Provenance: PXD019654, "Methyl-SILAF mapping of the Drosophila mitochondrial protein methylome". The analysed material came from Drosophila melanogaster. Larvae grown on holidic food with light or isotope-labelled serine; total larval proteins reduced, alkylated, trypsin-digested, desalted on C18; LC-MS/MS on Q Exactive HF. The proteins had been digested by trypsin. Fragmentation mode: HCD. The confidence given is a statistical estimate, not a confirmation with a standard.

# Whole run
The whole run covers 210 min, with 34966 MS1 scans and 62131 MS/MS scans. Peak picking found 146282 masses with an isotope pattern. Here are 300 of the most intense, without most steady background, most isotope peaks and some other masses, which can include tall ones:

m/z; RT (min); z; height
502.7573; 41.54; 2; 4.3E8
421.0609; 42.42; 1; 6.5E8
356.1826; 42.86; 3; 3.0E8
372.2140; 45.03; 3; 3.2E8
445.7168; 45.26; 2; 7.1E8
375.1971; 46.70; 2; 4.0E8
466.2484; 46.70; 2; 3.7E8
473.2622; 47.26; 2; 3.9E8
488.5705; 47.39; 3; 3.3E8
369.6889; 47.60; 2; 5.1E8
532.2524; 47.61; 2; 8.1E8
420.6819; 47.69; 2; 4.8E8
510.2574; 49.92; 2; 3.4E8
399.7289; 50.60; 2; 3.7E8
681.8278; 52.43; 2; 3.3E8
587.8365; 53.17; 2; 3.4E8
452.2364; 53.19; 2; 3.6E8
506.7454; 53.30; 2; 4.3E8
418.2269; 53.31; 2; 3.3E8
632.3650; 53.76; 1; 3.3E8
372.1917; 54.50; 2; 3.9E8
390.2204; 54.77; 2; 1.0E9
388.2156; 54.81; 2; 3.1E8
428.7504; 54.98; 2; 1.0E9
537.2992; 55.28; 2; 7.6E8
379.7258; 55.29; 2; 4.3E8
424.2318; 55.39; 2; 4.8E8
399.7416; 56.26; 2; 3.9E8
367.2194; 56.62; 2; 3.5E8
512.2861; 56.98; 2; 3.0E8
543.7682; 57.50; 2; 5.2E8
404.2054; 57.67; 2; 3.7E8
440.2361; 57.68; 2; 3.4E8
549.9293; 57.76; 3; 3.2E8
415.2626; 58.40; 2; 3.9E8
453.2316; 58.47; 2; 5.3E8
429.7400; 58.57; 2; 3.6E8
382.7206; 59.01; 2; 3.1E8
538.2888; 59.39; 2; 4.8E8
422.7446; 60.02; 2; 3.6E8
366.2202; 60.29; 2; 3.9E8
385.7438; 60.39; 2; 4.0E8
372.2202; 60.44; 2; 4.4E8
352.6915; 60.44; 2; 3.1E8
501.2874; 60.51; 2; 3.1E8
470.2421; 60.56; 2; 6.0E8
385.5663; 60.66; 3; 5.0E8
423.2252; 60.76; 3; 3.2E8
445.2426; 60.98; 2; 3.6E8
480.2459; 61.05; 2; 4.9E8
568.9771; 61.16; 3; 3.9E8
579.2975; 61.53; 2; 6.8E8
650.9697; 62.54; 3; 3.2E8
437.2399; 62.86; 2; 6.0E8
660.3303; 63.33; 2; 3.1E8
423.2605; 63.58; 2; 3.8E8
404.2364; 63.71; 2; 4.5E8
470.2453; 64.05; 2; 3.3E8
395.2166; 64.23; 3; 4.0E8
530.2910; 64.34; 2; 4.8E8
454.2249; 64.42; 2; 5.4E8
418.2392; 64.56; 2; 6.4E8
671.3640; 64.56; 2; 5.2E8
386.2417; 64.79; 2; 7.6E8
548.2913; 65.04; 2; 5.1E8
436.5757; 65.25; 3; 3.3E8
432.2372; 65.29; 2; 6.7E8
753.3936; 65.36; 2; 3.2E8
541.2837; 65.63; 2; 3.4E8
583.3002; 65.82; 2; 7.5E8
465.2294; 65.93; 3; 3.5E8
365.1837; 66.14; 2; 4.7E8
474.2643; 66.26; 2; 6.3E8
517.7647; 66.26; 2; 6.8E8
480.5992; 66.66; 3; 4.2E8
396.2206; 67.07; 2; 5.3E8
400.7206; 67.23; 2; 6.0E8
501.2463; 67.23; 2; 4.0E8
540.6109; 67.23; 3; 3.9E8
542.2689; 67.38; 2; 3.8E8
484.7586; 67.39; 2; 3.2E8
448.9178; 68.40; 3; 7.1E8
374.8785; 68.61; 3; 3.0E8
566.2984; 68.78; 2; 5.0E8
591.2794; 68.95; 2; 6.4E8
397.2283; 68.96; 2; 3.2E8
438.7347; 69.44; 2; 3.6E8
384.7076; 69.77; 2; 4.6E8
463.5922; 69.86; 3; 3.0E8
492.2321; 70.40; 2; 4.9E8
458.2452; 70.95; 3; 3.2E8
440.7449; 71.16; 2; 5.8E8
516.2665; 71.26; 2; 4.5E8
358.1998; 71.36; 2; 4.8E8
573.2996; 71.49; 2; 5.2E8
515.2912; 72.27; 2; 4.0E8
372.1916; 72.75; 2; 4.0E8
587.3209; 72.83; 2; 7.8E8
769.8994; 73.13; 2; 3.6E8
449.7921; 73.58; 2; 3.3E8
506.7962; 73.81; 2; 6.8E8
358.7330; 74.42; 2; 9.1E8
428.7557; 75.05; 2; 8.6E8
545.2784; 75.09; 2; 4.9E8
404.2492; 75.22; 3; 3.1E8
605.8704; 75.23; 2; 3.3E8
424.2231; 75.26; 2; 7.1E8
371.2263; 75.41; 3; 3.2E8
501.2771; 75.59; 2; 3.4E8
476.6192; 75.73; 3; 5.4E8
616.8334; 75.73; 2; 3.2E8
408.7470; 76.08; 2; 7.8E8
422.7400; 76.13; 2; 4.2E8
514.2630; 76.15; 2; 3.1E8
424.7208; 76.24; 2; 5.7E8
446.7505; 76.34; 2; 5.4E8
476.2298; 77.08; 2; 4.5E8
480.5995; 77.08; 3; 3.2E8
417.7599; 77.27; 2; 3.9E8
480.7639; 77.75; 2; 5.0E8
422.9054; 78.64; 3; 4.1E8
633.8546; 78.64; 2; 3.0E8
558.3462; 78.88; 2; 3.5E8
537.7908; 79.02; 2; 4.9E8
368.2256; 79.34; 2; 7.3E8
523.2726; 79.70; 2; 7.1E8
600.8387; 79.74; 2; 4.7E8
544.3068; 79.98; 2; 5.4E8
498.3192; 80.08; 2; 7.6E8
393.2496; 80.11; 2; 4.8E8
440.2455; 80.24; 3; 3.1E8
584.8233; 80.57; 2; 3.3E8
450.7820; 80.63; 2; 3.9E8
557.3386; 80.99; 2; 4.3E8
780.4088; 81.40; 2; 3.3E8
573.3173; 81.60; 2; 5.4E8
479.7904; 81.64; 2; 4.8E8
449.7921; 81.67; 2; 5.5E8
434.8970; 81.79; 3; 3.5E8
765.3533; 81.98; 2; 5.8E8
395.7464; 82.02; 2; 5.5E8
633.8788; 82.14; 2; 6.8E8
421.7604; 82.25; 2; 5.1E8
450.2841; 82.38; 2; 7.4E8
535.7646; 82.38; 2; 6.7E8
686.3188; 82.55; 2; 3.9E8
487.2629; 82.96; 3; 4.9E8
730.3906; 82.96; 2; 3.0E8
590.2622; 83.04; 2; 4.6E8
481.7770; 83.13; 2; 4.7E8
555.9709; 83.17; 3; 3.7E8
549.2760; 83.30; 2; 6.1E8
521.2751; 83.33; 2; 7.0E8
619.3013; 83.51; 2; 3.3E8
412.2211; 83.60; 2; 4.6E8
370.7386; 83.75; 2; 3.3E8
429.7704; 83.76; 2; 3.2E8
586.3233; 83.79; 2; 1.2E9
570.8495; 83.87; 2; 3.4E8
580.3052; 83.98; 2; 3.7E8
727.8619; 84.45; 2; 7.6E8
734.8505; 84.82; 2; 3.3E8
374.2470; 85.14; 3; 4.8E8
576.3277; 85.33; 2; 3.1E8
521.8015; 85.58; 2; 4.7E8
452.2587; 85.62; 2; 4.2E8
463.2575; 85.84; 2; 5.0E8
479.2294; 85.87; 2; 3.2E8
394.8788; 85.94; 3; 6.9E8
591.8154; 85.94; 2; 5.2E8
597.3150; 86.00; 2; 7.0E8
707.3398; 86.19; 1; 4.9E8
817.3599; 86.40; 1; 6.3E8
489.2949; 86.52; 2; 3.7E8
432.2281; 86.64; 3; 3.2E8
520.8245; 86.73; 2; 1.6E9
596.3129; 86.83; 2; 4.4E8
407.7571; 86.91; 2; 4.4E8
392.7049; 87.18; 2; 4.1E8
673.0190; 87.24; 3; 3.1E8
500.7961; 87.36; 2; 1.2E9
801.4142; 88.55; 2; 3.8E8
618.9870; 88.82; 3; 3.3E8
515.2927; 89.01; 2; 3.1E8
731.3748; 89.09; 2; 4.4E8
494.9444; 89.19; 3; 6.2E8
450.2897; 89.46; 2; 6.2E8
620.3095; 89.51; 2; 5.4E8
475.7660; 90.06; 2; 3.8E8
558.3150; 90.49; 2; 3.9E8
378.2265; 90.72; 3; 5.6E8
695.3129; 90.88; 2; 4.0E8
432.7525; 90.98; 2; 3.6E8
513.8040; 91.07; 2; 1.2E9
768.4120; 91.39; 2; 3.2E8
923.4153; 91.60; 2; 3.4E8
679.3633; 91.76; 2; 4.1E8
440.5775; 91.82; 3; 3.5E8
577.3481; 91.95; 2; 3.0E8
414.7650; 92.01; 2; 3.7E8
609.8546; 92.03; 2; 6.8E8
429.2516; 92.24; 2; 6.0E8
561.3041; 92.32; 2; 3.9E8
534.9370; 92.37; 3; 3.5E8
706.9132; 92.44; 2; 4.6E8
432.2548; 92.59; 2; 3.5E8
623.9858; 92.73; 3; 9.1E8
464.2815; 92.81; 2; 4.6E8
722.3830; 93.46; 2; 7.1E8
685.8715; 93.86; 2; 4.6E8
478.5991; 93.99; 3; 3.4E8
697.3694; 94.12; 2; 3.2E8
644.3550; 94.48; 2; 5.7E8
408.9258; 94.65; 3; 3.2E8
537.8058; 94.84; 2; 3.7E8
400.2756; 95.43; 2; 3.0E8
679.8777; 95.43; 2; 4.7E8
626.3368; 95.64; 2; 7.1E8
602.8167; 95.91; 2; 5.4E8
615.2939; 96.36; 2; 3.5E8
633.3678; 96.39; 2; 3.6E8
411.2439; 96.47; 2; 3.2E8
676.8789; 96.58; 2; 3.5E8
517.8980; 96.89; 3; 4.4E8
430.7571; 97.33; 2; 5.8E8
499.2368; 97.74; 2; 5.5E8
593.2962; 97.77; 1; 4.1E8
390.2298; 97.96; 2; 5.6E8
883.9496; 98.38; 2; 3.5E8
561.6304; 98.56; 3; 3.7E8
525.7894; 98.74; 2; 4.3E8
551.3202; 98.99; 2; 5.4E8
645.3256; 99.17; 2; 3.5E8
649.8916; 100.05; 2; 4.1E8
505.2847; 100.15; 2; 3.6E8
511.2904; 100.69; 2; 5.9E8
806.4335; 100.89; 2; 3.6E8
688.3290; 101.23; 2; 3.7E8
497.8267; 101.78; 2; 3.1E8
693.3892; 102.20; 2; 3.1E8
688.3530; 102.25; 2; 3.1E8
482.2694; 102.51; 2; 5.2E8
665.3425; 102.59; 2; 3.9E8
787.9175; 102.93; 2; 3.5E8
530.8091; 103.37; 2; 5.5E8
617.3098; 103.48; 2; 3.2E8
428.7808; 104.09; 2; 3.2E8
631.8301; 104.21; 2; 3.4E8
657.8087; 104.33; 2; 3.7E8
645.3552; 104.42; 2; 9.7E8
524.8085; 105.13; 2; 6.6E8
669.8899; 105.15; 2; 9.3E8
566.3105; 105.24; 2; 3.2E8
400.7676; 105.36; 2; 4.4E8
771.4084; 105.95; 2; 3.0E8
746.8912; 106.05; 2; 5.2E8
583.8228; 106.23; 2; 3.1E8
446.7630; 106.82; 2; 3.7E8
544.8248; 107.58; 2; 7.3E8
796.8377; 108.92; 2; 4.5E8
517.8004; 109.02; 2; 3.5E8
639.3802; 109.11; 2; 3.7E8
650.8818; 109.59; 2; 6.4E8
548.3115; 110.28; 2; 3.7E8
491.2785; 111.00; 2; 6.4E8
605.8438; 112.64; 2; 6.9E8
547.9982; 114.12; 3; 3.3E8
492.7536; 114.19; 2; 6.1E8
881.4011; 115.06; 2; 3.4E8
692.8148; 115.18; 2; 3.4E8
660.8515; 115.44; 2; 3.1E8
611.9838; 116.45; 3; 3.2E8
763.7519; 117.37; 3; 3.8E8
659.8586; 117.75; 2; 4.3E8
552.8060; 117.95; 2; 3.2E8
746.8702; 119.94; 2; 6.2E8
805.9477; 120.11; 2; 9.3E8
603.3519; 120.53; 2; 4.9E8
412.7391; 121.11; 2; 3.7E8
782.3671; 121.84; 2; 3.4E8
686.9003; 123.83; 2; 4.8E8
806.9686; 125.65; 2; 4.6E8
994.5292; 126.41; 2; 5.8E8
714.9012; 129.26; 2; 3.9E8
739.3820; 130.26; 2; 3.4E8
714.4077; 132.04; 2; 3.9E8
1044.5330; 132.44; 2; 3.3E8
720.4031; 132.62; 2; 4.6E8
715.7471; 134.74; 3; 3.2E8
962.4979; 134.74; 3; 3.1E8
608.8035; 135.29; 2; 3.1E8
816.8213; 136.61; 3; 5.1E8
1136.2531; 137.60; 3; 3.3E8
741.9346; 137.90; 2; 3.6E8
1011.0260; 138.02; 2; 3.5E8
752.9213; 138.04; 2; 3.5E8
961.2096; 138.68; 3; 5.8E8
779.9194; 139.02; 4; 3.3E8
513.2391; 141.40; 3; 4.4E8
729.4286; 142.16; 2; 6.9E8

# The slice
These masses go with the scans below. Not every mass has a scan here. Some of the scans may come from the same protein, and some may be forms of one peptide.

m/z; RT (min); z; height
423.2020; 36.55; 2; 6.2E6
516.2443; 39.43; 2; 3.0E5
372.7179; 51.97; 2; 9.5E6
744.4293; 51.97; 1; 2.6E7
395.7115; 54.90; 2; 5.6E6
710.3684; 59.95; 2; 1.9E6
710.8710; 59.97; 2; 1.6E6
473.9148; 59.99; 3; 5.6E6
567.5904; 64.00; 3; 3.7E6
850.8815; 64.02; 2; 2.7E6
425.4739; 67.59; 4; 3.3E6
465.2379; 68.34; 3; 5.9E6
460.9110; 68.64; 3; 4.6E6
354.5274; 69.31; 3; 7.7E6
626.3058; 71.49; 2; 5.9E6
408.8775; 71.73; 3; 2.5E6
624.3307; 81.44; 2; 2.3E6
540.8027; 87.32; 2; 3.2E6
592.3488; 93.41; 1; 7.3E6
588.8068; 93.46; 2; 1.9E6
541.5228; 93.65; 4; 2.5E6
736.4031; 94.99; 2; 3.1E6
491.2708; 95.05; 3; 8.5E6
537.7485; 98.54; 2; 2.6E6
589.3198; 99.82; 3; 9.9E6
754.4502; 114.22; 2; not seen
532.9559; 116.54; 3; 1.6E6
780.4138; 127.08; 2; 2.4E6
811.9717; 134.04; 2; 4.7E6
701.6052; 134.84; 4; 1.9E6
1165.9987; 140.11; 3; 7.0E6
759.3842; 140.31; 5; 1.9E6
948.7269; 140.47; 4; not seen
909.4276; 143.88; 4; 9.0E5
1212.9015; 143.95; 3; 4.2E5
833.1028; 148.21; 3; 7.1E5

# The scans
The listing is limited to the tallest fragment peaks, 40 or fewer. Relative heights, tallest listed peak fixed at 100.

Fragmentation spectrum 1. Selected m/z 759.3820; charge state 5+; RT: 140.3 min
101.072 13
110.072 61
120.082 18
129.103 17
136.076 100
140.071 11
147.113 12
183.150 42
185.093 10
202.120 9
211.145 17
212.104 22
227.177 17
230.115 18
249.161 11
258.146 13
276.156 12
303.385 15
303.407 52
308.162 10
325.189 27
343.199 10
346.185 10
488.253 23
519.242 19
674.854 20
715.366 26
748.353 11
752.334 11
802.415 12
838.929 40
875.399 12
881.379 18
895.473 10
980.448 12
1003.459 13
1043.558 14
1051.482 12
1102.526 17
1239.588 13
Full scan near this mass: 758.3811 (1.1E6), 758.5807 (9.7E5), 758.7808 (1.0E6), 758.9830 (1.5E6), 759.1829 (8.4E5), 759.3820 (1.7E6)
Candidate peptides:
1. QTLYPIEDDFIHDYLHLPNLLHVQC[+57.0215]PVGGEEK selected as M+3: 0.90
Protein: Serine--tRNA synthetase-like protein Slimp (Slimp, Q95T19)
Ion assignments: {"y1": 147.11, "y2": 276.16, "y5": 519.24, "y7": 715.37, "y8": 875.40, "y9": 1003.46, "y10": 1102.53, "y11": 1239.59, "y15^2": 838.93, "y16^2": 895.47, "b2": 230.12, "b3": 343.20, "y1-18": 129.10, "y2-18": 258.15, "b2-18": 212.10, "b3-18": 325.19, "b4-18": 488.25, "a1": 101.07, "a2": 202.12, "internal PI-28": 183.15, "internal PI": 211.15, "internal LL": 227.18, "imm(H)": 110.07, "imm(F)": 120.08, "imm(Y)": 136.08}

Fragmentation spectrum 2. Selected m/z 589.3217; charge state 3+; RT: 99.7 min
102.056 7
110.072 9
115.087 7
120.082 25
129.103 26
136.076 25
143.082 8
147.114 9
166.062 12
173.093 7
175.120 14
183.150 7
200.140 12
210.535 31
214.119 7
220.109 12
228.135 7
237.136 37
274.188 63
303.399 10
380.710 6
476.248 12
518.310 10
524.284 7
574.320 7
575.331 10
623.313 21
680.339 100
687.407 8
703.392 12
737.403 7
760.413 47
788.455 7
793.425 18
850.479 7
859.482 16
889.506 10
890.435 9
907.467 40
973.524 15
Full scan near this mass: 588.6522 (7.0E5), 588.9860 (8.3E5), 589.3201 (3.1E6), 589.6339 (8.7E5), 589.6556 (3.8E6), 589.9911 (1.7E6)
Candidate peptides:
1. VHPLAGQGVNLGFSDVR: 0.99
Protein: Ubiquinone biosynthesis monooxygenase COQ6, mitochondrial (Coq6, Q9VMQ5)
Ion assignments: {"y1": 175.12, "y2": 274.19, "y4": 476.25, "y5": 623.31, "y6": 680.34, "y7": 793.43, "y8": 907.47, "b2": 237.14, "b5": 518.31, "b6": 575.33, "b7": 703.39, "b8": 760.41, "b8^2": 380.71, "b9": 859.48, "b10": 973.52, "y8-17": 890.44, "internal NL-28": 200.14, "internal VN": 214.12, "internal NL": 228.14, "internal PLAGQG": 524.28, "imm(H)": 110.07, "imm(F)": 120.08}

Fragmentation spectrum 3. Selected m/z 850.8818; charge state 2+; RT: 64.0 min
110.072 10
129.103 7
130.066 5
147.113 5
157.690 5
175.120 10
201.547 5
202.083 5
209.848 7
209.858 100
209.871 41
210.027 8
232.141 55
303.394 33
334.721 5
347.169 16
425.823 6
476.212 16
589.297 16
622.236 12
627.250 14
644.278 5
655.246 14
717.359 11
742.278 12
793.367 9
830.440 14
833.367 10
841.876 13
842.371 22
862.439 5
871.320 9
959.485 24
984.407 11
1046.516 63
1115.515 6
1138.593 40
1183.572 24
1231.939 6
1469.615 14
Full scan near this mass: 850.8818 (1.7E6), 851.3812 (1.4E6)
Candidate peptides:
1. DSNSNHSELQLEDGR: 0.99
Protein: Ubiquinone biosynthesis monooxygenase COQ6, mitochondrial (Coq6, Q9VMQ5)
Ion assignments: {"y1": 175.12, "y2": 232.14, "y3": 347.17, "y4": 476.21, "y5": 589.30, "y6": 717.36, "y7": 830.44, "y8": 959.49, "y9": 1046.52, "y10": 1183.57, "y14^2": 793.37, "b6": 655.25, "b7": 742.28, "b8": 871.32, "b9": 984.41, "b13": 1469.62, "a6": 627.25, "p-18^2": 841.88, "p-17^2": 842.37, "internal SN": 202.08, "imm(H)": 110.07}

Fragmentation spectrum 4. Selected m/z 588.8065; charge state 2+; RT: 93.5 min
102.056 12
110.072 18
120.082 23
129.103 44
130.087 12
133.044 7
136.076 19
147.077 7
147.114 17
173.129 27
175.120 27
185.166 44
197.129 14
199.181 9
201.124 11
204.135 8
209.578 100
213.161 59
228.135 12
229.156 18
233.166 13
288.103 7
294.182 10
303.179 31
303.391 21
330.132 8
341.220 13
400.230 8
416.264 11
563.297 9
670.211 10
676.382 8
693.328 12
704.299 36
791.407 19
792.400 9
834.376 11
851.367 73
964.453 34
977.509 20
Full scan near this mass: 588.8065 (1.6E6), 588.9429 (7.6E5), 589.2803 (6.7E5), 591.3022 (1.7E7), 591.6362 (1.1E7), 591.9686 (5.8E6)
Candidate peptides:
1. VLIFGNDDQR: 0.99
Protein: Glucosylceramidase (CG31414, Q4V4J1)
Ion assignments: {"y1": 175.12, "y2": 303.18, "y6": 704.30, "y7": 851.37, "y8": 964.45, "b2": 213.16, "a2": 185.17, "imm(F)": 120.08}

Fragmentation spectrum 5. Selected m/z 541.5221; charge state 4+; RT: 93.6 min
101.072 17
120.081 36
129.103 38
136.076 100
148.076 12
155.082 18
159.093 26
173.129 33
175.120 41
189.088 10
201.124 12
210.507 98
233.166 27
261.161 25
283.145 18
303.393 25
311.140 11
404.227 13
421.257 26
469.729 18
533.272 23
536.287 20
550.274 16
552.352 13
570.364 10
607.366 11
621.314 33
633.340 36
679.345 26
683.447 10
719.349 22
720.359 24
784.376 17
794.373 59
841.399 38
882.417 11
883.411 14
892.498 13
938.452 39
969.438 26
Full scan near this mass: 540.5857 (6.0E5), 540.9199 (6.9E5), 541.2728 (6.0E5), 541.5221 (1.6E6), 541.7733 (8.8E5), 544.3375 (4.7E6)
Candidate peptides:
1. YFVNHGHFIQTANPDFVR selected as M+1: 0.85
Protein: Serine--tRNA synthetase-like protein Slimp (Slimp, Q95T19)
Ion assignments: {"y1": 175.12, "y3": 421.26, "y4": 536.29, "y5": 633.34, "b2": 311.14, "y3-17": 404.23, "a2": 283.15, "imm(Q)": 101.07, "imm(F)": 120.08, "imm(Y)": 136.08}

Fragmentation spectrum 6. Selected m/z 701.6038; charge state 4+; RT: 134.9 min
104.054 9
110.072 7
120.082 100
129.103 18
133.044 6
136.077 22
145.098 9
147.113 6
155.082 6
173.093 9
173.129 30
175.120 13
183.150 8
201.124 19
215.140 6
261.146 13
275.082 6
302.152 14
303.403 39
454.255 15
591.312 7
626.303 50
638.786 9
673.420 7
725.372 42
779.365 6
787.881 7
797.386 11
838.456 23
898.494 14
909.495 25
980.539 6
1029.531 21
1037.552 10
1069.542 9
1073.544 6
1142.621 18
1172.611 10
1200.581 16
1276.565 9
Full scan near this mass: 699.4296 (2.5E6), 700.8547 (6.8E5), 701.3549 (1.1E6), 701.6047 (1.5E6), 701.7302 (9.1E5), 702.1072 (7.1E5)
Candidate peptides:
1. ATFPLGFLHASSYVC[+57.0215]NGAALVGDAAHR selected as M+1: 0.60
2. ATFPLGFLHASSYVC[+57.0215]N[+0.9840]GAALVGDAAHR: 0.30
The 1 Da shift has two readings: isotope or deamidation.
Protein: Ubiquinone biosynthesis monooxygenase COQ6, mitochondrial (Coq6, Q9VMQ5)
Ion assignments under the best match: {"y1": 175.12, "y4": 454.26, "y6": 626.30, "y7": 725.37, "y8": 838.46, "y9": 909.50, "y10": 980.54, "y11": 1037.55, "b2": 173.09, "b2-18": 155.08, "b3-18": 302.15, "a2": 145.10, "internal C[+57.0215]N": 275.08, "imm(H)": 110.07, "imm(F)": 120.08, "imm(C(cam))": 133.04, "imm(Y)": 136.08}

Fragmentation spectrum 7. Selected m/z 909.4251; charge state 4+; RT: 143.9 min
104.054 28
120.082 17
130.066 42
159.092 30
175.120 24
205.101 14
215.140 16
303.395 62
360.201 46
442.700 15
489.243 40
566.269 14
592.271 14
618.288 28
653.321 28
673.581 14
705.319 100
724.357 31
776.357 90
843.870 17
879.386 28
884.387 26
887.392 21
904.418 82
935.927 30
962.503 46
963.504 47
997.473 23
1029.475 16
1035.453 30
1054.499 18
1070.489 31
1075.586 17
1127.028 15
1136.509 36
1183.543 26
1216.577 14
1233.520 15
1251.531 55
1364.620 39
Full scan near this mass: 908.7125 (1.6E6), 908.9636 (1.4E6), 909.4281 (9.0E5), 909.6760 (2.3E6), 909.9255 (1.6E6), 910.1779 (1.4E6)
Candidate peptides:
1. RHDMIAC[+57.0215]LGETTGEDALWTILDTMQASEEGQR: 0.99
Protein: Ubiquinone biosynthesis protein COQ4 homolog, mitochondrial (Coq4, Q9VVG6)
Ion assignments: {"y1": 175.12, "y3": 360.20, "y4": 489.24, "y5": 618.29, "y6": 705.32, "y7": 776.36, "y8": 904.42, "y9": 1035.45, "y10": 1136.51, "y11": 1251.53, "y12": 1364.62, "b3^2": 205.10, "b5": 653.32, "b6": 724.36, "b7": 884.39, "b7^2": 442.70, "b8": 997.47, "b9": 1054.50, "b10": 1183.54, "b10^2": 592.27, "b15^2": 843.87, "b16^2": 879.39, "b17^2": 935.93, "y8-17": 887.39, "y11-18": 1233.52, "b19-18^2": 1070.49, "b20-18^2": 1127.03, "internal TI": 215.14, "imm(M)": 104.05, "imm(W)": 159.09}

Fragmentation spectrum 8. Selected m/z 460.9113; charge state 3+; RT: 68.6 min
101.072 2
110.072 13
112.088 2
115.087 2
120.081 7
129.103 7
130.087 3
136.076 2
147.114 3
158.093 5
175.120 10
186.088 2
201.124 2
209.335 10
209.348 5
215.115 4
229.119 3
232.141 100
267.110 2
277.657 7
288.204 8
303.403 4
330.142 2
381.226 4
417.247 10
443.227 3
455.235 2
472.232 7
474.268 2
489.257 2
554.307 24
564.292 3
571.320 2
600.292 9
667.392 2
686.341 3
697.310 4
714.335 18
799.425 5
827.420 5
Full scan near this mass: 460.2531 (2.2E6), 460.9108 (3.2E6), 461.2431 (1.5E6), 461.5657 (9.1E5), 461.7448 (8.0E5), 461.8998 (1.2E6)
Candidate peptides:
1. RWEQNIHELR: 0.99
Protein: Ubiquinone biosynthesis protein COQ4 homolog, mitochondrial (Coq4, Q9VVG6)
Ion assignments: {"y1": 175.12, "y2": 288.20, "y3": 417.25, "y4": 554.31, "y4^2": 277.66, "y5": 667.39, "b3": 472.23, "b4": 600.29, "b5": 714.34, "b6": 827.42, "y1-17": 158.09, "b5-17": 697.31, "a5": 686.34, "a6": 799.43, "p-17^3": 455.24, "imm(Q)": 101.07, "imm(H)": 110.07, "imm(R-17)": 112.09}

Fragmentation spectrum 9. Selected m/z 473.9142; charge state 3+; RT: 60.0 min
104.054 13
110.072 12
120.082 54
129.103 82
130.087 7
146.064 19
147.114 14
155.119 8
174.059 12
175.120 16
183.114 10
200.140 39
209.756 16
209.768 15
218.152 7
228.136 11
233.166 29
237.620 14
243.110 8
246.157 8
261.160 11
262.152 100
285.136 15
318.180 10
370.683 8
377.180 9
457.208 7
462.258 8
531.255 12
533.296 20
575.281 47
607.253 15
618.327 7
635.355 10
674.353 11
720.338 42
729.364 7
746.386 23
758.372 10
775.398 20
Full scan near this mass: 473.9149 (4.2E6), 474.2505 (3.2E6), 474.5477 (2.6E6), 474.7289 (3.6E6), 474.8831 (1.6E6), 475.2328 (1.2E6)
Candidate peptides:
1. FLKDNQVTPDSR: 0.99
Protein: Ubiquinone biosynthesis protein COQ4 homolog, mitochondrial (Coq4, Q9VVG6)
Ion assignments: {"y1": 175.12, "y2": 262.15, "y3": 377.18, "y4^2": 237.62, "y5": 575.28, "y6": 674.35, "b2": 261.16, "b5": 618.33, "b6": 746.39, "y4-17": 457.21, "b6-17": 729.36, "a2": 233.17, "internal QV-28": 200.14, "internal QV": 228.14, "internal NQ": 243.11, "imm(F)": 120.08}

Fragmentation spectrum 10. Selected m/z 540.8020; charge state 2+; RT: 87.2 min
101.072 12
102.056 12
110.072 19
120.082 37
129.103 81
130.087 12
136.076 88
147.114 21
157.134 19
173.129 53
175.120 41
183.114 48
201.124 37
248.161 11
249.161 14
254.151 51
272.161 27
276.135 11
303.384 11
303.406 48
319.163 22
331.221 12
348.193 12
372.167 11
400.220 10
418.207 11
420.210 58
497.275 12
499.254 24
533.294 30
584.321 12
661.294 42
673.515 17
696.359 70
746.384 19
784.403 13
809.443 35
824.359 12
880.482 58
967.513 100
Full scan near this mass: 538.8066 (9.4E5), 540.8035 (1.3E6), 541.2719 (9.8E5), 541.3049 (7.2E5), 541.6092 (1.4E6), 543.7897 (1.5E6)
Candidate peptides:
1. ISALYITGDK: 0.99
Protein: Serine--tRNA synthetase-like protein Slimp (Slimp, Q95T19)
Ion assignments: {"y1": 147.11, "y3": 319.16, "y4": 420.21, "y5": 533.29, "y6": 696.36, "y7": 809.44, "y8": 880.48, "y9": 967.51, "b2": 201.12, "b3": 272.16, "y1-18": 129.10, "y1-17": 130.09, "b2-18": 183.11, "b3-18": 254.15, "a2": 173.13, "internal ALY": 348.19, "imm(Y)": 136.08}

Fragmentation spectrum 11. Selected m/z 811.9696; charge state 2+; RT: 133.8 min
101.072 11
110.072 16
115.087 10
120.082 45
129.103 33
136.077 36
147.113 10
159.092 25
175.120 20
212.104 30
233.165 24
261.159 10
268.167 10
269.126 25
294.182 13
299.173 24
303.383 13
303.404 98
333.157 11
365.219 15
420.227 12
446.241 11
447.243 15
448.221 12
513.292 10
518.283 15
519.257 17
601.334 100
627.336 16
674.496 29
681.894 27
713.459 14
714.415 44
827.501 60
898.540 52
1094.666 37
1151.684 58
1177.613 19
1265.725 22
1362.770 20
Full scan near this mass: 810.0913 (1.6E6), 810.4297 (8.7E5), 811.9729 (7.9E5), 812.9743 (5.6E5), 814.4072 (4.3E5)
Candidate peptides:
1. FLPNGPVALLPLTDR: 0.99
Protein: Ubiquinone biosynthesis monooxygenase COQ6, mitochondrial (Coq6, Q9VMQ5)
Ion assignments: {"y1": 175.12, "y5": 601.33, "y6": 714.42, "y7": 827.50, "y8": 898.54, "y10": 1094.67, "y11": 1151.68, "y12": 1265.73, "y13": 1362.77, "y13^2": 681.89, "b2": 261.16, "a2": 233.17, "internal PN": 212.10, "internal PVA": 268.17, "internal PNG": 269.13, "imm(F)": 120.08}

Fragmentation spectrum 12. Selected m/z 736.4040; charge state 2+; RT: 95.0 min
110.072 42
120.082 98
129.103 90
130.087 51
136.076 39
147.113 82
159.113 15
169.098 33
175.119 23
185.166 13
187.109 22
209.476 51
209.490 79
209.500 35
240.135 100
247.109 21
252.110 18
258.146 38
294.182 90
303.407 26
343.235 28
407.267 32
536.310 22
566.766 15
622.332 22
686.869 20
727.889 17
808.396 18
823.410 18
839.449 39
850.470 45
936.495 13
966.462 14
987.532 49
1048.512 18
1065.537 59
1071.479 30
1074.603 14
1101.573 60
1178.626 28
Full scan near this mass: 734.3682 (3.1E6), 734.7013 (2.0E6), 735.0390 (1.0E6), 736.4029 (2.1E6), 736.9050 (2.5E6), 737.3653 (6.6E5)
Candidate peptides:
1. VSAINHNSIELFK: 0.99
Protein: Ubiquinone biosynthesis monooxygenase COQ6, mitochondrial (Coq6, Q9VMQ5)
Ion assignments: {"y1": 147.11, "y2": 294.18, "y3": 407.27, "y4": 536.31, "y7": 850.47, "y8": 987.53, "y9": 1101.57, "y12^2": 686.87, "b2": 187.11, "b3": 258.15, "b6": 622.33, "b8": 823.41, "b9": 936.50, "b10": 1065.54, "b11": 1178.63, "y1-18": 129.10, "y1-17": 130.09, "b2-18": 169.10, "b3-18": 240.14, "b10-17": 1048.51, "a2": 159.11, "p-17^2": 727.89, "internal NH": 252.11, "imm(H)": 110.07, "imm(F)": 120.08}

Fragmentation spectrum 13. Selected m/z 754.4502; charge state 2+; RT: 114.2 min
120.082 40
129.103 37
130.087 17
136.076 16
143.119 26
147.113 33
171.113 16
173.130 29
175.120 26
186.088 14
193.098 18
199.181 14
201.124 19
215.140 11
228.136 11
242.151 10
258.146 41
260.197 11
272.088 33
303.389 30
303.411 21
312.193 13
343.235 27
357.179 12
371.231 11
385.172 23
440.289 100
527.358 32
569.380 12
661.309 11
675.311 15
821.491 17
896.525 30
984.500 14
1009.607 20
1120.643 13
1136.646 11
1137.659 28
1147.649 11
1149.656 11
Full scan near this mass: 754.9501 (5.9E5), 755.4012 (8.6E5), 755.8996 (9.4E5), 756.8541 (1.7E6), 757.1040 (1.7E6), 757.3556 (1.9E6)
Candidate peptides:
1. SLGLQLTQNLPPVK: 0.99
Protein: Ubiquinone biosynthesis monooxygenase COQ6, mitochondrial (Coq6, Q9VMQ5)
Ion assignments: {"y1": 147.11, "y3": 343.24, "y4": 440.29, "y8": 896.53, "y9": 1009.61, "y10": 1137.66, "b2": 201.12, "b3": 258.15, "b4": 371.23, "y1-18": 129.10, "y1-17": 130.09, "y10-17": 1120.64, "b11-18": 1147.65, "a2": 173.13, "internal LG-28": 143.12, "internal LG": 171.11, "internal LT": 215.14, "internal NL": 228.14, "internal LQ": 242.15}

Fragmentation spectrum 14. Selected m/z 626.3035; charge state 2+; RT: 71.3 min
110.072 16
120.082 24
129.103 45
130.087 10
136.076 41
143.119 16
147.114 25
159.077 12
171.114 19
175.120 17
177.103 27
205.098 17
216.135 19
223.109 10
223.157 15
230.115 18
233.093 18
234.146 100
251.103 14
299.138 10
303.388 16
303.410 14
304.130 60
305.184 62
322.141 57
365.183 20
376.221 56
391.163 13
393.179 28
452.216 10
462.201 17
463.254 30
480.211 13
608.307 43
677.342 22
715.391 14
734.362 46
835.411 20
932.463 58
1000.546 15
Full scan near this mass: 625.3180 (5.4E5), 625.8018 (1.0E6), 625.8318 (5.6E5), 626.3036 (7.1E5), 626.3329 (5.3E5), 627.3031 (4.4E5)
Candidate peptides:
1. GFNPTGPYQNR selected as M+1: 0.99
Protein: Ubiquinone biosynthesis monooxygenase COQ6, mitochondrial (Coq6, Q9VMQ5)
Ion assignments: {"y1": 175.12, "y5": 677.34, "y6": 734.36, "y7": 835.41, "y8": 932.46, "b2": 205.10, "a2": 177.10, "imm(F)": 120.08, "imm(Y)": 136.08}

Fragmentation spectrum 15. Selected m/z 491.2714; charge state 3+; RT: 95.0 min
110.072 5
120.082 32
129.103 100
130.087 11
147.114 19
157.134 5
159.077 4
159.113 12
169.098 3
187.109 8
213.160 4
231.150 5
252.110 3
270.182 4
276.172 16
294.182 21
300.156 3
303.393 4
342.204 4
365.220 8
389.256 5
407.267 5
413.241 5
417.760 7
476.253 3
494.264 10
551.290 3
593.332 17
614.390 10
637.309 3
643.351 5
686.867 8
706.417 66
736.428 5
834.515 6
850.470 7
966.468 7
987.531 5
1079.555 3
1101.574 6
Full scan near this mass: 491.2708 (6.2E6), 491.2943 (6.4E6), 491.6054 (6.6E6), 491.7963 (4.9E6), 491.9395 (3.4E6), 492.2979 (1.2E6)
Same neutral mass as scan 12, in a different charge state and at about the same time. The peaks in common include that scan's b2, y1, y2, y3, y7, y8, y9 and y12^2.
Candidate peptides:
1. VSAINHNSIELFK: 0.99
Protein: Ubiquinone biosynthesis monooxygenase COQ6, mitochondrial (Coq6, Q9VMQ5)
Ion assignments: {"y1": 147.11, "y2": 294.18, "y3": 407.27, "y6": 736.43, "y7": 850.47, "y8": 987.53, "y8^2": 494.26, "y9": 1101.57, "y9^2": 551.29, "y11^2": 643.35, "y12^2": 686.87, "b2": 187.11, "y1-18": 129.10, "y1-17": 130.09, "b2-18": 169.10, "a2": 159.11, "imm(H)": 110.07, "imm(F)": 120.08}
Probable second peptide in the scan: FKLVEAFK (2+, m/z 491.29): b2 276.17, y3 365.22, b3 389.26, y5 593.33, y6 706.42, y7 834.52

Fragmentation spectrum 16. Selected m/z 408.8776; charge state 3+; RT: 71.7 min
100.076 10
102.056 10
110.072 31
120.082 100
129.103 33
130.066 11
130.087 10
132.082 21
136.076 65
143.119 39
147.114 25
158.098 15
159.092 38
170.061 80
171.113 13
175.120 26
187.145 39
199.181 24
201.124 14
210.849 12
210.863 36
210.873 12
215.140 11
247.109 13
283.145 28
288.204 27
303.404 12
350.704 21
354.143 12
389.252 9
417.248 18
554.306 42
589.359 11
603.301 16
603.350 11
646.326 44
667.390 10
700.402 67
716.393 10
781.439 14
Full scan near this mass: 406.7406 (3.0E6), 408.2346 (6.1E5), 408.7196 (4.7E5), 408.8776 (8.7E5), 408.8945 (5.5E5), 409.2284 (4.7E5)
Compared with scan 8, the neutral mass is about 156.10 Da lighter. The peaks in common include that scan's y1, y2, y3, y4 and y5.
Candidate peptides:
1. WEQNIHELR: 0.99
Protein: Ubiquinone biosynthesis protein COQ4 homolog, mitochondrial (Coq4, Q9VVG6)
Ion assignments: {"y1": 175.12, "y2": 288.20, "y3": 417.25, "y4": 554.31, "y5": 667.39, "y6": 781.44, "imm(E)": 102.06, "imm(H)": 110.07, "imm(W)": 159.09}

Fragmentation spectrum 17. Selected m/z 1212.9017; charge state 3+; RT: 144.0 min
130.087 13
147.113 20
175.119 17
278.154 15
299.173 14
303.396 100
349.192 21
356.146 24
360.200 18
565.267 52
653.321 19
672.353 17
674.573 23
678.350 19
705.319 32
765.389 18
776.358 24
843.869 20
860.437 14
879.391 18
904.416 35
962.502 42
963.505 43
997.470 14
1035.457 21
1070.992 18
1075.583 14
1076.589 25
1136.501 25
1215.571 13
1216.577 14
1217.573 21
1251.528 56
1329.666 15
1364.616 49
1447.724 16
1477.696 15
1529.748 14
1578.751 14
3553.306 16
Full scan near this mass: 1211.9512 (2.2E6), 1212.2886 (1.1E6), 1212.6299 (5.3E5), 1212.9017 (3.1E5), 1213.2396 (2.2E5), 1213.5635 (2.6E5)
Candidate peptides:
1. RHDMIAC[+57.0215]LGETTGEDALWTILDTMQASEEGQR selected as M+2: 0.90
Protein: Ubiquinone biosynthesis protein COQ4 homolog, mitochondrial (Coq4, Q9VVG6)
Ion assignments: {"y1": 175.12, "y3": 360.20, "y6": 705.32, "y7": 776.36, "y8": 904.42, "y9": 1035.46, "y10": 1136.50, "y11": 1251.53, "y12": 1364.62, "y13": 1477.70, "y14": 1578.75, "b5": 653.32, "b8": 997.47, "b15^2": 843.87, "b16^2": 879.39, "y22-18^2": 1217.57}

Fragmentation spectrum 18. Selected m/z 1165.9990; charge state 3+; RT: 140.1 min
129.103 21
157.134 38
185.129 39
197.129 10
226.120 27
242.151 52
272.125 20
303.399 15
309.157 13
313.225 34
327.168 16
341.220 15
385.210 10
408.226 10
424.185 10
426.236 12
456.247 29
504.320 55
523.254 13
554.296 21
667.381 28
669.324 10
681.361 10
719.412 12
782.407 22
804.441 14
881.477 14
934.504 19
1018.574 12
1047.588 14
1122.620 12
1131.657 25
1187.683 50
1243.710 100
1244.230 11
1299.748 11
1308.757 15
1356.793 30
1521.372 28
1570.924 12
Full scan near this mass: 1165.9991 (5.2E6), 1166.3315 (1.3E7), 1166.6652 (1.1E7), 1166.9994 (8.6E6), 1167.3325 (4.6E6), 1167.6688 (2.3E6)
Candidate peptides: none found

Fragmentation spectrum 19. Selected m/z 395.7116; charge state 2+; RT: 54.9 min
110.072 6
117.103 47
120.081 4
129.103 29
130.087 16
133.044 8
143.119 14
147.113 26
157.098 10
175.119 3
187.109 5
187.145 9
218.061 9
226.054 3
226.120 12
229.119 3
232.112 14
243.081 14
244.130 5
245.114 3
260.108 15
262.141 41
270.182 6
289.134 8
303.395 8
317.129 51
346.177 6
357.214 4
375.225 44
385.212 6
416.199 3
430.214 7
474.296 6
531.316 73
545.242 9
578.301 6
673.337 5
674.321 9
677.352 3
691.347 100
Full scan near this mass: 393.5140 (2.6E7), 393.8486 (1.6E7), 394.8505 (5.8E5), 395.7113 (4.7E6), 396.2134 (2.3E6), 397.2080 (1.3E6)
Candidate peptides:
1. VC[+57.0215]GVLDK: 0.99
Protein: Ubiquinone biosynthesis monooxygenase COQ6, mitochondrial (Coq6, Q9VMQ5)
Ion assignments: {"y1": 147.11, "y2": 262.14, "y3": 375.23, "y4": 474.30, "y5": 531.32, "y6": 691.35, "y6^2": 346.18, "b2": 260.11, "b3": 317.13, "b4": 416.20, "y1-18": 129.10, "y1-17": 130.09, "y2-18": 244.13, "y2-17": 245.11, "y3-18": 357.21, "y6-18": 673.34, "y6-17": 674.32, "a2": 232.11, "a3": 289.13, "internal GV": 157.10, "internal C[+57.0215]G": 218.06, "internal LD": 229.12, "internal GVL": 270.18, "internal GVLD": 385.21, "internal C[+57.0215]GVL": 430.21, "imm(C(cam))": 133.04}

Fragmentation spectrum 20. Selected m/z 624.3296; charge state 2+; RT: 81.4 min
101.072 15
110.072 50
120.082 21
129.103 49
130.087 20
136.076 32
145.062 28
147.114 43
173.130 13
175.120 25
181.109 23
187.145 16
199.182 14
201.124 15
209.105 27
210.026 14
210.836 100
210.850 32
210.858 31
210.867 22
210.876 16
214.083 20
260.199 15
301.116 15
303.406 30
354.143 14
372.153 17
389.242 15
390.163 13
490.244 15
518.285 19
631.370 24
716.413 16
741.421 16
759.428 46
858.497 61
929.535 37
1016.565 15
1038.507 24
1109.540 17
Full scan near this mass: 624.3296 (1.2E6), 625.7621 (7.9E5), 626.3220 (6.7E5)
Candidate peptides:
1. SGSSAVQLEELK: 0.99
Protein: Serine--tRNA synthetase-like protein Slimp (Slimp, Q95T19)
Ion assignments: {"y1": 147.11, "y2": 260.20, "y3": 389.24, "y4": 518.29, "y5": 631.37, "y6": 759.43, "y7": 858.50, "y8": 929.54, "y9": 1016.57, "b2": 145.06, "b5": 390.16, "y1-18": 129.10, "y1-17": 130.09, "y6-18": 741.42, "b3-18": 214.08, "b4-18": 301.12, "b5-18": 372.15, "imm(Q)": 101.07}

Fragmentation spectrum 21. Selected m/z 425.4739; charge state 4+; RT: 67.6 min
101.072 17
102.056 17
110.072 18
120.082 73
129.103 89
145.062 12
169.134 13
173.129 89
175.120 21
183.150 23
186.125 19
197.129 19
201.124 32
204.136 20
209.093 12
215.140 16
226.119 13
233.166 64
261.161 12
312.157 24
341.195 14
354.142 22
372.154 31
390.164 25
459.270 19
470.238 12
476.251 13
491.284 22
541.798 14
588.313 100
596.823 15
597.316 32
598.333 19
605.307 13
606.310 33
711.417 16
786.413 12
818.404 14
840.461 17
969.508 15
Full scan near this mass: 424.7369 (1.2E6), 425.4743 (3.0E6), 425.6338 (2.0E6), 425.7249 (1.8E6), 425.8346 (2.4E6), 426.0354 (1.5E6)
Relative to scan 20, the neutral mass is about 451.22 Da heavier. Recurring here: scan 20's b2 and b5. Shifted by that mass: that scan's y1 to 598.33 (y5 here), y2 to 711.42 (y6 here), y3 to 840.46 (y7 here), y4 to 969.51 (y8 here).
Candidate peptides:
1. SGSSAVQLEELKEHGK: 0.99
Protein: Serine--tRNA synthetase-like protein Slimp (Slimp, Q95T19)
Ion assignments: {"y2": 204.14, "y3": 341.20, "y4": 470.24, "y5": 598.33, "y6": 711.42, "y7": 840.46, "y8": 969.51, "y9^2": 541.80, "b2": 145.06, "b5": 390.16, "y1-18": 129.10, "y2-18": 186.13, "y8-18^2": 476.25, "y10-18^2": 596.82, "y10-17^2": 597.32, "b5-18": 372.15, "imm(Q)": 101.07, "imm(E)": 102.06, "imm(H)": 110.07}

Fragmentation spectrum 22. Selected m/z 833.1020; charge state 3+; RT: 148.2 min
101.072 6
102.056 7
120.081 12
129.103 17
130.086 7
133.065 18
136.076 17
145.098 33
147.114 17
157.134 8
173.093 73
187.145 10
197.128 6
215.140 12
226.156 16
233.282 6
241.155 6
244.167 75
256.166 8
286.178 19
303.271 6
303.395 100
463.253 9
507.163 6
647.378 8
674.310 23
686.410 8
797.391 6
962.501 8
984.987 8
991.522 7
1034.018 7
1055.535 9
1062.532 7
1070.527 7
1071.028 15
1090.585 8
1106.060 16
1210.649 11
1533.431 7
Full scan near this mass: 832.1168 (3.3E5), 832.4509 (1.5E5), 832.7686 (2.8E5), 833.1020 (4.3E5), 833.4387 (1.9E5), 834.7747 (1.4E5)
Candidate peptides: none found

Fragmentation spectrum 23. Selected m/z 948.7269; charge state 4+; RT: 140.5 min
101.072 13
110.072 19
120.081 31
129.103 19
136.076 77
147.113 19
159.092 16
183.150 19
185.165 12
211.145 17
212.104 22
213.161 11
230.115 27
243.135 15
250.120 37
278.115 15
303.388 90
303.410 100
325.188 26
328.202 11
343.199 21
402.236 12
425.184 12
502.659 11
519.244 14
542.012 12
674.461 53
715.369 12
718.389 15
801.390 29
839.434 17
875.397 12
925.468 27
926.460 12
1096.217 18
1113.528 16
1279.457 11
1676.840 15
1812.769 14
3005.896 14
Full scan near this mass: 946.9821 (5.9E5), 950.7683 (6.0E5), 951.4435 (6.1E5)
Candidate peptides:
1. QTLYPIEDDFIHDYLHLPNLLHVQC[+57.0215]PVGGEEK selected as M+2: 0.55
Protein: Serine--tRNA synthetase-like protein Slimp (Slimp, Q95T19), if the peptide is right
Ion assignments: {"y1": 147.11, "y5": 519.24, "y7": 715.37, "y8": 875.40, "y15": 1676.84, "b2": 230.12, "b3": 343.20, "y1-18": 129.10, "b2-18": 212.10, "b3-18": 325.19, "a1": 101.07, "imm(H)": 110.07, "imm(F)": 120.08, "imm(Y)": 136.08}

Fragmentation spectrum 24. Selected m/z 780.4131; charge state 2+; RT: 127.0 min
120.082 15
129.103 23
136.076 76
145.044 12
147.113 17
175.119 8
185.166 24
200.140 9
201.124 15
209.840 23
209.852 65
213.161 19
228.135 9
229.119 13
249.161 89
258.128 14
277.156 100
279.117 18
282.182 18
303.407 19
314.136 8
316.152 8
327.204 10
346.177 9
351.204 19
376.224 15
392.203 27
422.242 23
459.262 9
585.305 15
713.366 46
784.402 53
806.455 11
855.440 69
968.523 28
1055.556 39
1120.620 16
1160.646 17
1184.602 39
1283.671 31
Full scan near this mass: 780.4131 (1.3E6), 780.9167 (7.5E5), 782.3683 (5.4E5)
Candidate peptides:
1. YLVESLAAGAYAGFK: 0.99
Protein: Ubiquinone biosynthesis monooxygenase COQ6, mitochondrial (Coq6, Q9VMQ5)
Ion assignments: {"y1": 147.11, "y3": 351.20, "y4": 422.24, "y5": 585.31, "y7": 713.37, "y8": 784.40, "y9": 855.44, "y10": 968.52, "y11": 1055.56, "y12": 1184.60, "y13": 1283.67, "b2": 277.16, "b3": 376.22, "y1-18": 129.10, "a2": 249.16, "internal LV-28": 185.17, "internal SL": 201.12, "internal LV": 213.16, "internal VE": 229.12, "internal VES": 316.15, "imm(F)": 120.08, "imm(Y)": 136.08}

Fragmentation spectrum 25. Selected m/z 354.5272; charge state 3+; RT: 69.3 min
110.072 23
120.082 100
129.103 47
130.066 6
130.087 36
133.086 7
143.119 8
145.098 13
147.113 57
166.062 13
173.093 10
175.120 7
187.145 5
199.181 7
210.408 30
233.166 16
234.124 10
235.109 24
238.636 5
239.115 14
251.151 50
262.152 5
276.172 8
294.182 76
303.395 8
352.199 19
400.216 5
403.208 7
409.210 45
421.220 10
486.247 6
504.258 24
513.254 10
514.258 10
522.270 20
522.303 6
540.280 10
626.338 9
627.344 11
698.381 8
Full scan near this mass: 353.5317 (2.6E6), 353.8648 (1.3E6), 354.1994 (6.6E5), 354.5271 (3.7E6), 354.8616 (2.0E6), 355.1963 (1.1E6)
Candidate peptides:
1. IHTSTIDFK: 0.99
Protein: Ubiquinone biosynthesis protein COQ4 homolog, mitochondrial (Coq4, Q9VVG6)
Ion assignments: {"y1": 147.11, "y2": 294.18, "y3": 409.21, "b2": 251.15, "b3": 352.20, "b5": 540.28, "y1-18": 129.10, "y1-17": 130.09, "y2-18": 276.17, "b4-18": 421.22, "b5-18": 522.27, "internal HT": 239.12, "imm(H)": 110.07, "imm(F)": 120.08}

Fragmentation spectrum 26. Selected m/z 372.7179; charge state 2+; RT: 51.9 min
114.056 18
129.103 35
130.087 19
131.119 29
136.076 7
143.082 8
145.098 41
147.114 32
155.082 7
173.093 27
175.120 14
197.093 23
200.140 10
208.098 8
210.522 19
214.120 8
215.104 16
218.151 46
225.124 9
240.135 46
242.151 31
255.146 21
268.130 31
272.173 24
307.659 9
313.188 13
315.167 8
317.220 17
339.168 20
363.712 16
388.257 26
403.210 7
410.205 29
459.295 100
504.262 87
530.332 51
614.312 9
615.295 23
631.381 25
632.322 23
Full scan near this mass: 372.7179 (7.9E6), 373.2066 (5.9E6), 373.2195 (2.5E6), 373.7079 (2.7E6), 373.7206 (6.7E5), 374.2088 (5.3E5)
Candidate peptides:
1. [+42.0106]-ATAAAVAK: 0.99
Protein: GM17572p (CG33714-RA, C4IXV9)
Ion assignments: {"y1": 147.11, "y2": 218.15, "y3": 317.22, "y4": 388.26, "y5": 459.30, "y6": 530.33, "y7": 631.38, "b1": 114.06, "b2": 215.10, "y1-18": 129.10, "y1-17": 130.09, "y2-18": 200.14, "b2-18": 197.09, "b3-18": 268.13, "b4-18": 339.17, "b5-18": 410.21, "p-18^2": 363.71, "internal AA": 143.08, "internal TA-28": 145.10, "internal TA-18": 155.08, "internal TA": 173.09, "internal AAA": 214.12, "internal AAV": 242.15, "internal AAAV": 313.19, "internal TAAA": 315.17}

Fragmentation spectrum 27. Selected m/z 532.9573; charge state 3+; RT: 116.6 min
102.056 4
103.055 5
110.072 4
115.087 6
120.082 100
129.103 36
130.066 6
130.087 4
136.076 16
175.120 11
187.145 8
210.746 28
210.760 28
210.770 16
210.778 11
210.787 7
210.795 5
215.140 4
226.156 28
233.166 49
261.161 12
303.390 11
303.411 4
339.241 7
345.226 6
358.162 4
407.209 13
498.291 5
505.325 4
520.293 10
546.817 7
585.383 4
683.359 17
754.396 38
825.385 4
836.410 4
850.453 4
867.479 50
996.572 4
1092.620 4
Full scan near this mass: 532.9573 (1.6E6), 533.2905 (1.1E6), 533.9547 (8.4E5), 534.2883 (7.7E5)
Candidate peptides:
1. FLEDPKLAYLMTR: 0.99
Protein: Ubiquinone biosynthesis protein COQ4 homolog, mitochondrial (Coq4, Q9VVG6)
Ion assignments: {"y1": 175.12, "y3": 407.21, "y4": 520.29, "y5": 683.36, "y6": 754.40, "y7": 867.48, "y8^2": 498.29, "y9": 1092.62, "y9^2": 546.82, "b2": 261.16, "y7-17": 850.45, "a2": 233.17, "internal PK": 226.16, "internal PKL": 339.24, "internal LED": 358.16, "imm(E)": 102.06, "imm(F)": 120.08, "imm(Y)": 136.08}

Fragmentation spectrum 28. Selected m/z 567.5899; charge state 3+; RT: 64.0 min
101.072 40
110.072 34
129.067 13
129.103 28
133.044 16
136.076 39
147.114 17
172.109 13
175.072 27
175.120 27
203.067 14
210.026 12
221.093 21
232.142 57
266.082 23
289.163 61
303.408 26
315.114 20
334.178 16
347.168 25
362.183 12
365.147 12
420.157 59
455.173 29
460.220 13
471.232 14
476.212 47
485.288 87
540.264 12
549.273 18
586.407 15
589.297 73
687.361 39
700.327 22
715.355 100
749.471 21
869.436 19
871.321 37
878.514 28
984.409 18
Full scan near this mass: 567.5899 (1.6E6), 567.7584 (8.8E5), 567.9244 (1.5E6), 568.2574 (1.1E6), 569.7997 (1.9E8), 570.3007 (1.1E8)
The same neutral mass as scan 3, in a different charge state and at about the same time. Recurring here: scan 3's b8, b9, y1, y2, y3, y4 and y5.
Candidate peptides:
1. DSNSNHSELQLEDGR: 0.99
Protein: Ubiquinone biosynthesis monooxygenase COQ6, mitochondrial (Coq6, Q9VMQ5)
Ion assignments: {"y1": 175.12, "y2": 232.14, "y3": 347.17, "y4": 476.21, "y5": 589.30, "b2": 203.07, "b8": 871.32, "b9": 984.41, "y6-17": 700.33, "a2": 175.07, "imm(Q)": 101.07, "imm(H)": 110.07}

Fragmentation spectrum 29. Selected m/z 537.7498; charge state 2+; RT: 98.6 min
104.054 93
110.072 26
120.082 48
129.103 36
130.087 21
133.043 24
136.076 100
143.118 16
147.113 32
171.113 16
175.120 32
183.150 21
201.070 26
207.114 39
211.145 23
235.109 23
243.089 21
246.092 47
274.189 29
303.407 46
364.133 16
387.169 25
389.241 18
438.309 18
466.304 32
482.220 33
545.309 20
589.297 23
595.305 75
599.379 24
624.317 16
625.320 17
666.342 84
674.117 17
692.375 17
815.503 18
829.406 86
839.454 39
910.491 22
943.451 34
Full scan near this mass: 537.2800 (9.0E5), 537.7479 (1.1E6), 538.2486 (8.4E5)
Candidate peptides:
1. MNYAIC[+57.0215]FR: 0.99
Protein: CG4734 protein (CG4734, E1UIB5)
Ion assignments: {"y1": 175.12, "y3": 482.22, "y4": 595.31, "y5": 666.34, "y6": 829.41, "y7": 943.45, "b2": 246.09, "internal YA-28": 207.11, "internal YA": 235.11, "imm(M)": 104.05, "imm(F)": 120.08, "imm(C(cam))": 133.04, "imm(Y)": 136.08}

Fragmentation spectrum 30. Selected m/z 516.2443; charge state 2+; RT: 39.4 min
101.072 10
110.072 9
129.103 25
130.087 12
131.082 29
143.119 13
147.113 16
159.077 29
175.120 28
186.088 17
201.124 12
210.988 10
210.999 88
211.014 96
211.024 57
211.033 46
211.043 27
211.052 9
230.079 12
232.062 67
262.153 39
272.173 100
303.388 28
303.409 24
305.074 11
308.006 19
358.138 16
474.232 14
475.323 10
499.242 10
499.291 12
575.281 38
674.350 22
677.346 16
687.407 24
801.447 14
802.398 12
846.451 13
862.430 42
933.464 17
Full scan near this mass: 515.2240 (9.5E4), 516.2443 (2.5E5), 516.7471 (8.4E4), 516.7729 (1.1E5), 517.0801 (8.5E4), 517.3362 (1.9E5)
Compared with scan 9, the neutral mass is about 388.25 Da lighter. Shared peaks include that scan's y1, y2, y5 and y6. Moved by the same mass: scan 9's b5 to 230.08 (b2 here), b6 to 358.14 (b3 here).
Candidate peptides:
1. DNQVTPDSR: 0.99
Protein: Ubiquinone biosynthesis protein COQ4 homolog, mitochondrial (Coq4, Q9VVG6)
Ion assignments: {"y1": 175.12, "y2": 262.15, "y4": 474.23, "y5": 575.28, "y6": 674.35, "b2": 230.08, "b3": 358.14, "imm(Q)": 101.07}

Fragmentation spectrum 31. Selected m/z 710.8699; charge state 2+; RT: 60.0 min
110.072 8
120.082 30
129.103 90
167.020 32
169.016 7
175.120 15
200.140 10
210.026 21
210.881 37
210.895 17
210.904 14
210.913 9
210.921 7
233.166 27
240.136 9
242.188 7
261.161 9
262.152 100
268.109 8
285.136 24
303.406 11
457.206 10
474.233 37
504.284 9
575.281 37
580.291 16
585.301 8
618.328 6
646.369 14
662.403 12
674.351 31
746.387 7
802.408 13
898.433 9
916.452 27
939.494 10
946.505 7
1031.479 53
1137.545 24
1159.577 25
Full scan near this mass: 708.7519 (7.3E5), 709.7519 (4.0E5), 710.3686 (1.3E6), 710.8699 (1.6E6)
Candidate peptides:
1. FLKDNQVTPDSR selected as M+1: 0.99
Protein: Ubiquinone biosynthesis protein COQ4 homolog, mitochondrial (Coq4, Q9VVG6)
Ion assignments: {"y1": 175.12, "y2": 262.15, "y4": 474.23, "y5": 575.28, "y6": 674.35, "y7": 802.41, "y8": 916.45, "y9": 1031.48, "y10": 1159.58, "y10^2": 580.29, "b2": 261.16, "b4": 504.28, "b5": 618.33, "b6": 746.39, "b8": 946.51, "y4-17": 457.21, "a2": 233.17, "internal LK": 242.19, "imm(F)": 120.08}

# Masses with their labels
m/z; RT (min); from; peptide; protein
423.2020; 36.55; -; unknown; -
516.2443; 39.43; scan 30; DNQVTPDSR; Coq4
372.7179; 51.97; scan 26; [+42.0106]-ATAAAVAK; GM17572p (C4IXV9)
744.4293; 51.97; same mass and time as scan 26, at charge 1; [+42.0106]-ATAAAVAK; GM17572p (C4IXV9)
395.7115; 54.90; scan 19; VC[+57.0215]GVLDK; Coq6
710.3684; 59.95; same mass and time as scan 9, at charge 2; FLKDNQVTPDSR; Coq4
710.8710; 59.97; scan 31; FLKDNQVTPDSR selected as M+1; Coq4
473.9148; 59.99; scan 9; FLKDNQVTPDSR; Coq4
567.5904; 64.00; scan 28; DSNSNHSELQLEDGR; Coq6
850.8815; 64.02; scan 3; DSNSNHSELQLEDGR; Coq6
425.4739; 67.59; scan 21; SGSSAVQLEELKEHGK; Slimp
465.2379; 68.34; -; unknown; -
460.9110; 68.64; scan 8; RWEQNIHELR; Coq4
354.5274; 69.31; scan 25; IHTSTIDFK; Coq4
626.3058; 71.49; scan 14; GFNPTGPYQNR selected as M+1; Coq6
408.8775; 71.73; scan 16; WEQNIHELR; Coq4
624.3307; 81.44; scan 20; SGSSAVQLEELK; Slimp
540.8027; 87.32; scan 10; ISALYITGDK; Slimp
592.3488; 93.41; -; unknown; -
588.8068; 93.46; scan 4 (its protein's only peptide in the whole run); VLIFGNDDQR; Glucosylceramidase (Q4V4J1) (rests on one peptide)
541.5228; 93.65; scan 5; YFVNHGHFIQTANPDFVR selected as M+1; Slimp
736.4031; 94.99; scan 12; VSAINHNSIELFK; Coq6
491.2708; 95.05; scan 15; VSAINHNSIELFK; Coq6
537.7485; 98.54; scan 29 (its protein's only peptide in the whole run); MNYAIC[+57.0215]FR; CG4734 protein (E1UIB5) (rests on one peptide)
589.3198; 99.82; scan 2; VHPLAGQGVNLGFSDVR; Coq6
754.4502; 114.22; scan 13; SLGLQLTQNLPPVK; Coq6
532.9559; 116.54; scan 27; FLEDPKLAYLMTR; Coq4
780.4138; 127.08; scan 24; YLVESLAAGAYAGFK; Coq6
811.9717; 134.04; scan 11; FLPNGPVALLPLTDR; Coq6
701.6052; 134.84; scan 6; ATFPLGFLHASSYVC[+57.0215]NGAALVGDAAHR selected as M+1 (uncertain); Coq6
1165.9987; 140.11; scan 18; unknown; -
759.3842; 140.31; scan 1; QTLYPIEDDFIHDYLHLPNLLHVQC[+57.0215]PVGGEEK selected as M+3; Slimp
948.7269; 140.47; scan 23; QTLYPIEDDFIHDYLHLPNLLHVQC[+57.0215]PVGGEEK selected as M+2 (uncertain); Slimp, if the peptide is right
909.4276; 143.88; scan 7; RHDMIAC[+57.0215]LGETTGEDALWTILDTMQASEEGQR; Coq4
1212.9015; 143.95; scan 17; RHDMIAC[+57.0215]LGETTGEDALWTILDTMQASEEGQR selected as M+2; Coq4
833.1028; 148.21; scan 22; unknown; -

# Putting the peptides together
- Scans 1, 5, 10, 20 and 21: 5 peptides of Serine--tRNA synthetase-like protein Slimp (Slimp, Q95T19). These scans cover residues 22-31, 105-120, 131-162 and 214-231 of its 464 residues. Scan 23 may belong here too.
- Scans 2, 3, 6, 11, 12, 13, 14, 15, 19, 24 and 28: 9 peptides of Ubiquinone biosynthesis monooxygenase COQ6, mitochondrial (Coq6, Q9VMQ5). These scans cover residues 89-112, 192-206, 261-275, 343-349, 352-410 and 454-467 of its 477 residues.
- Scans 7, 8, 9, 16, 17, 25, 27, 30 and 31: 7 peptides of Ubiquinone biosynthesis protein COQ4 homolog, mitochondrial (Coq4, Q9VVG6). These scans cover residues 74-105, 113-121, 138-149, 154-166 and 248-257 of its 268 residues.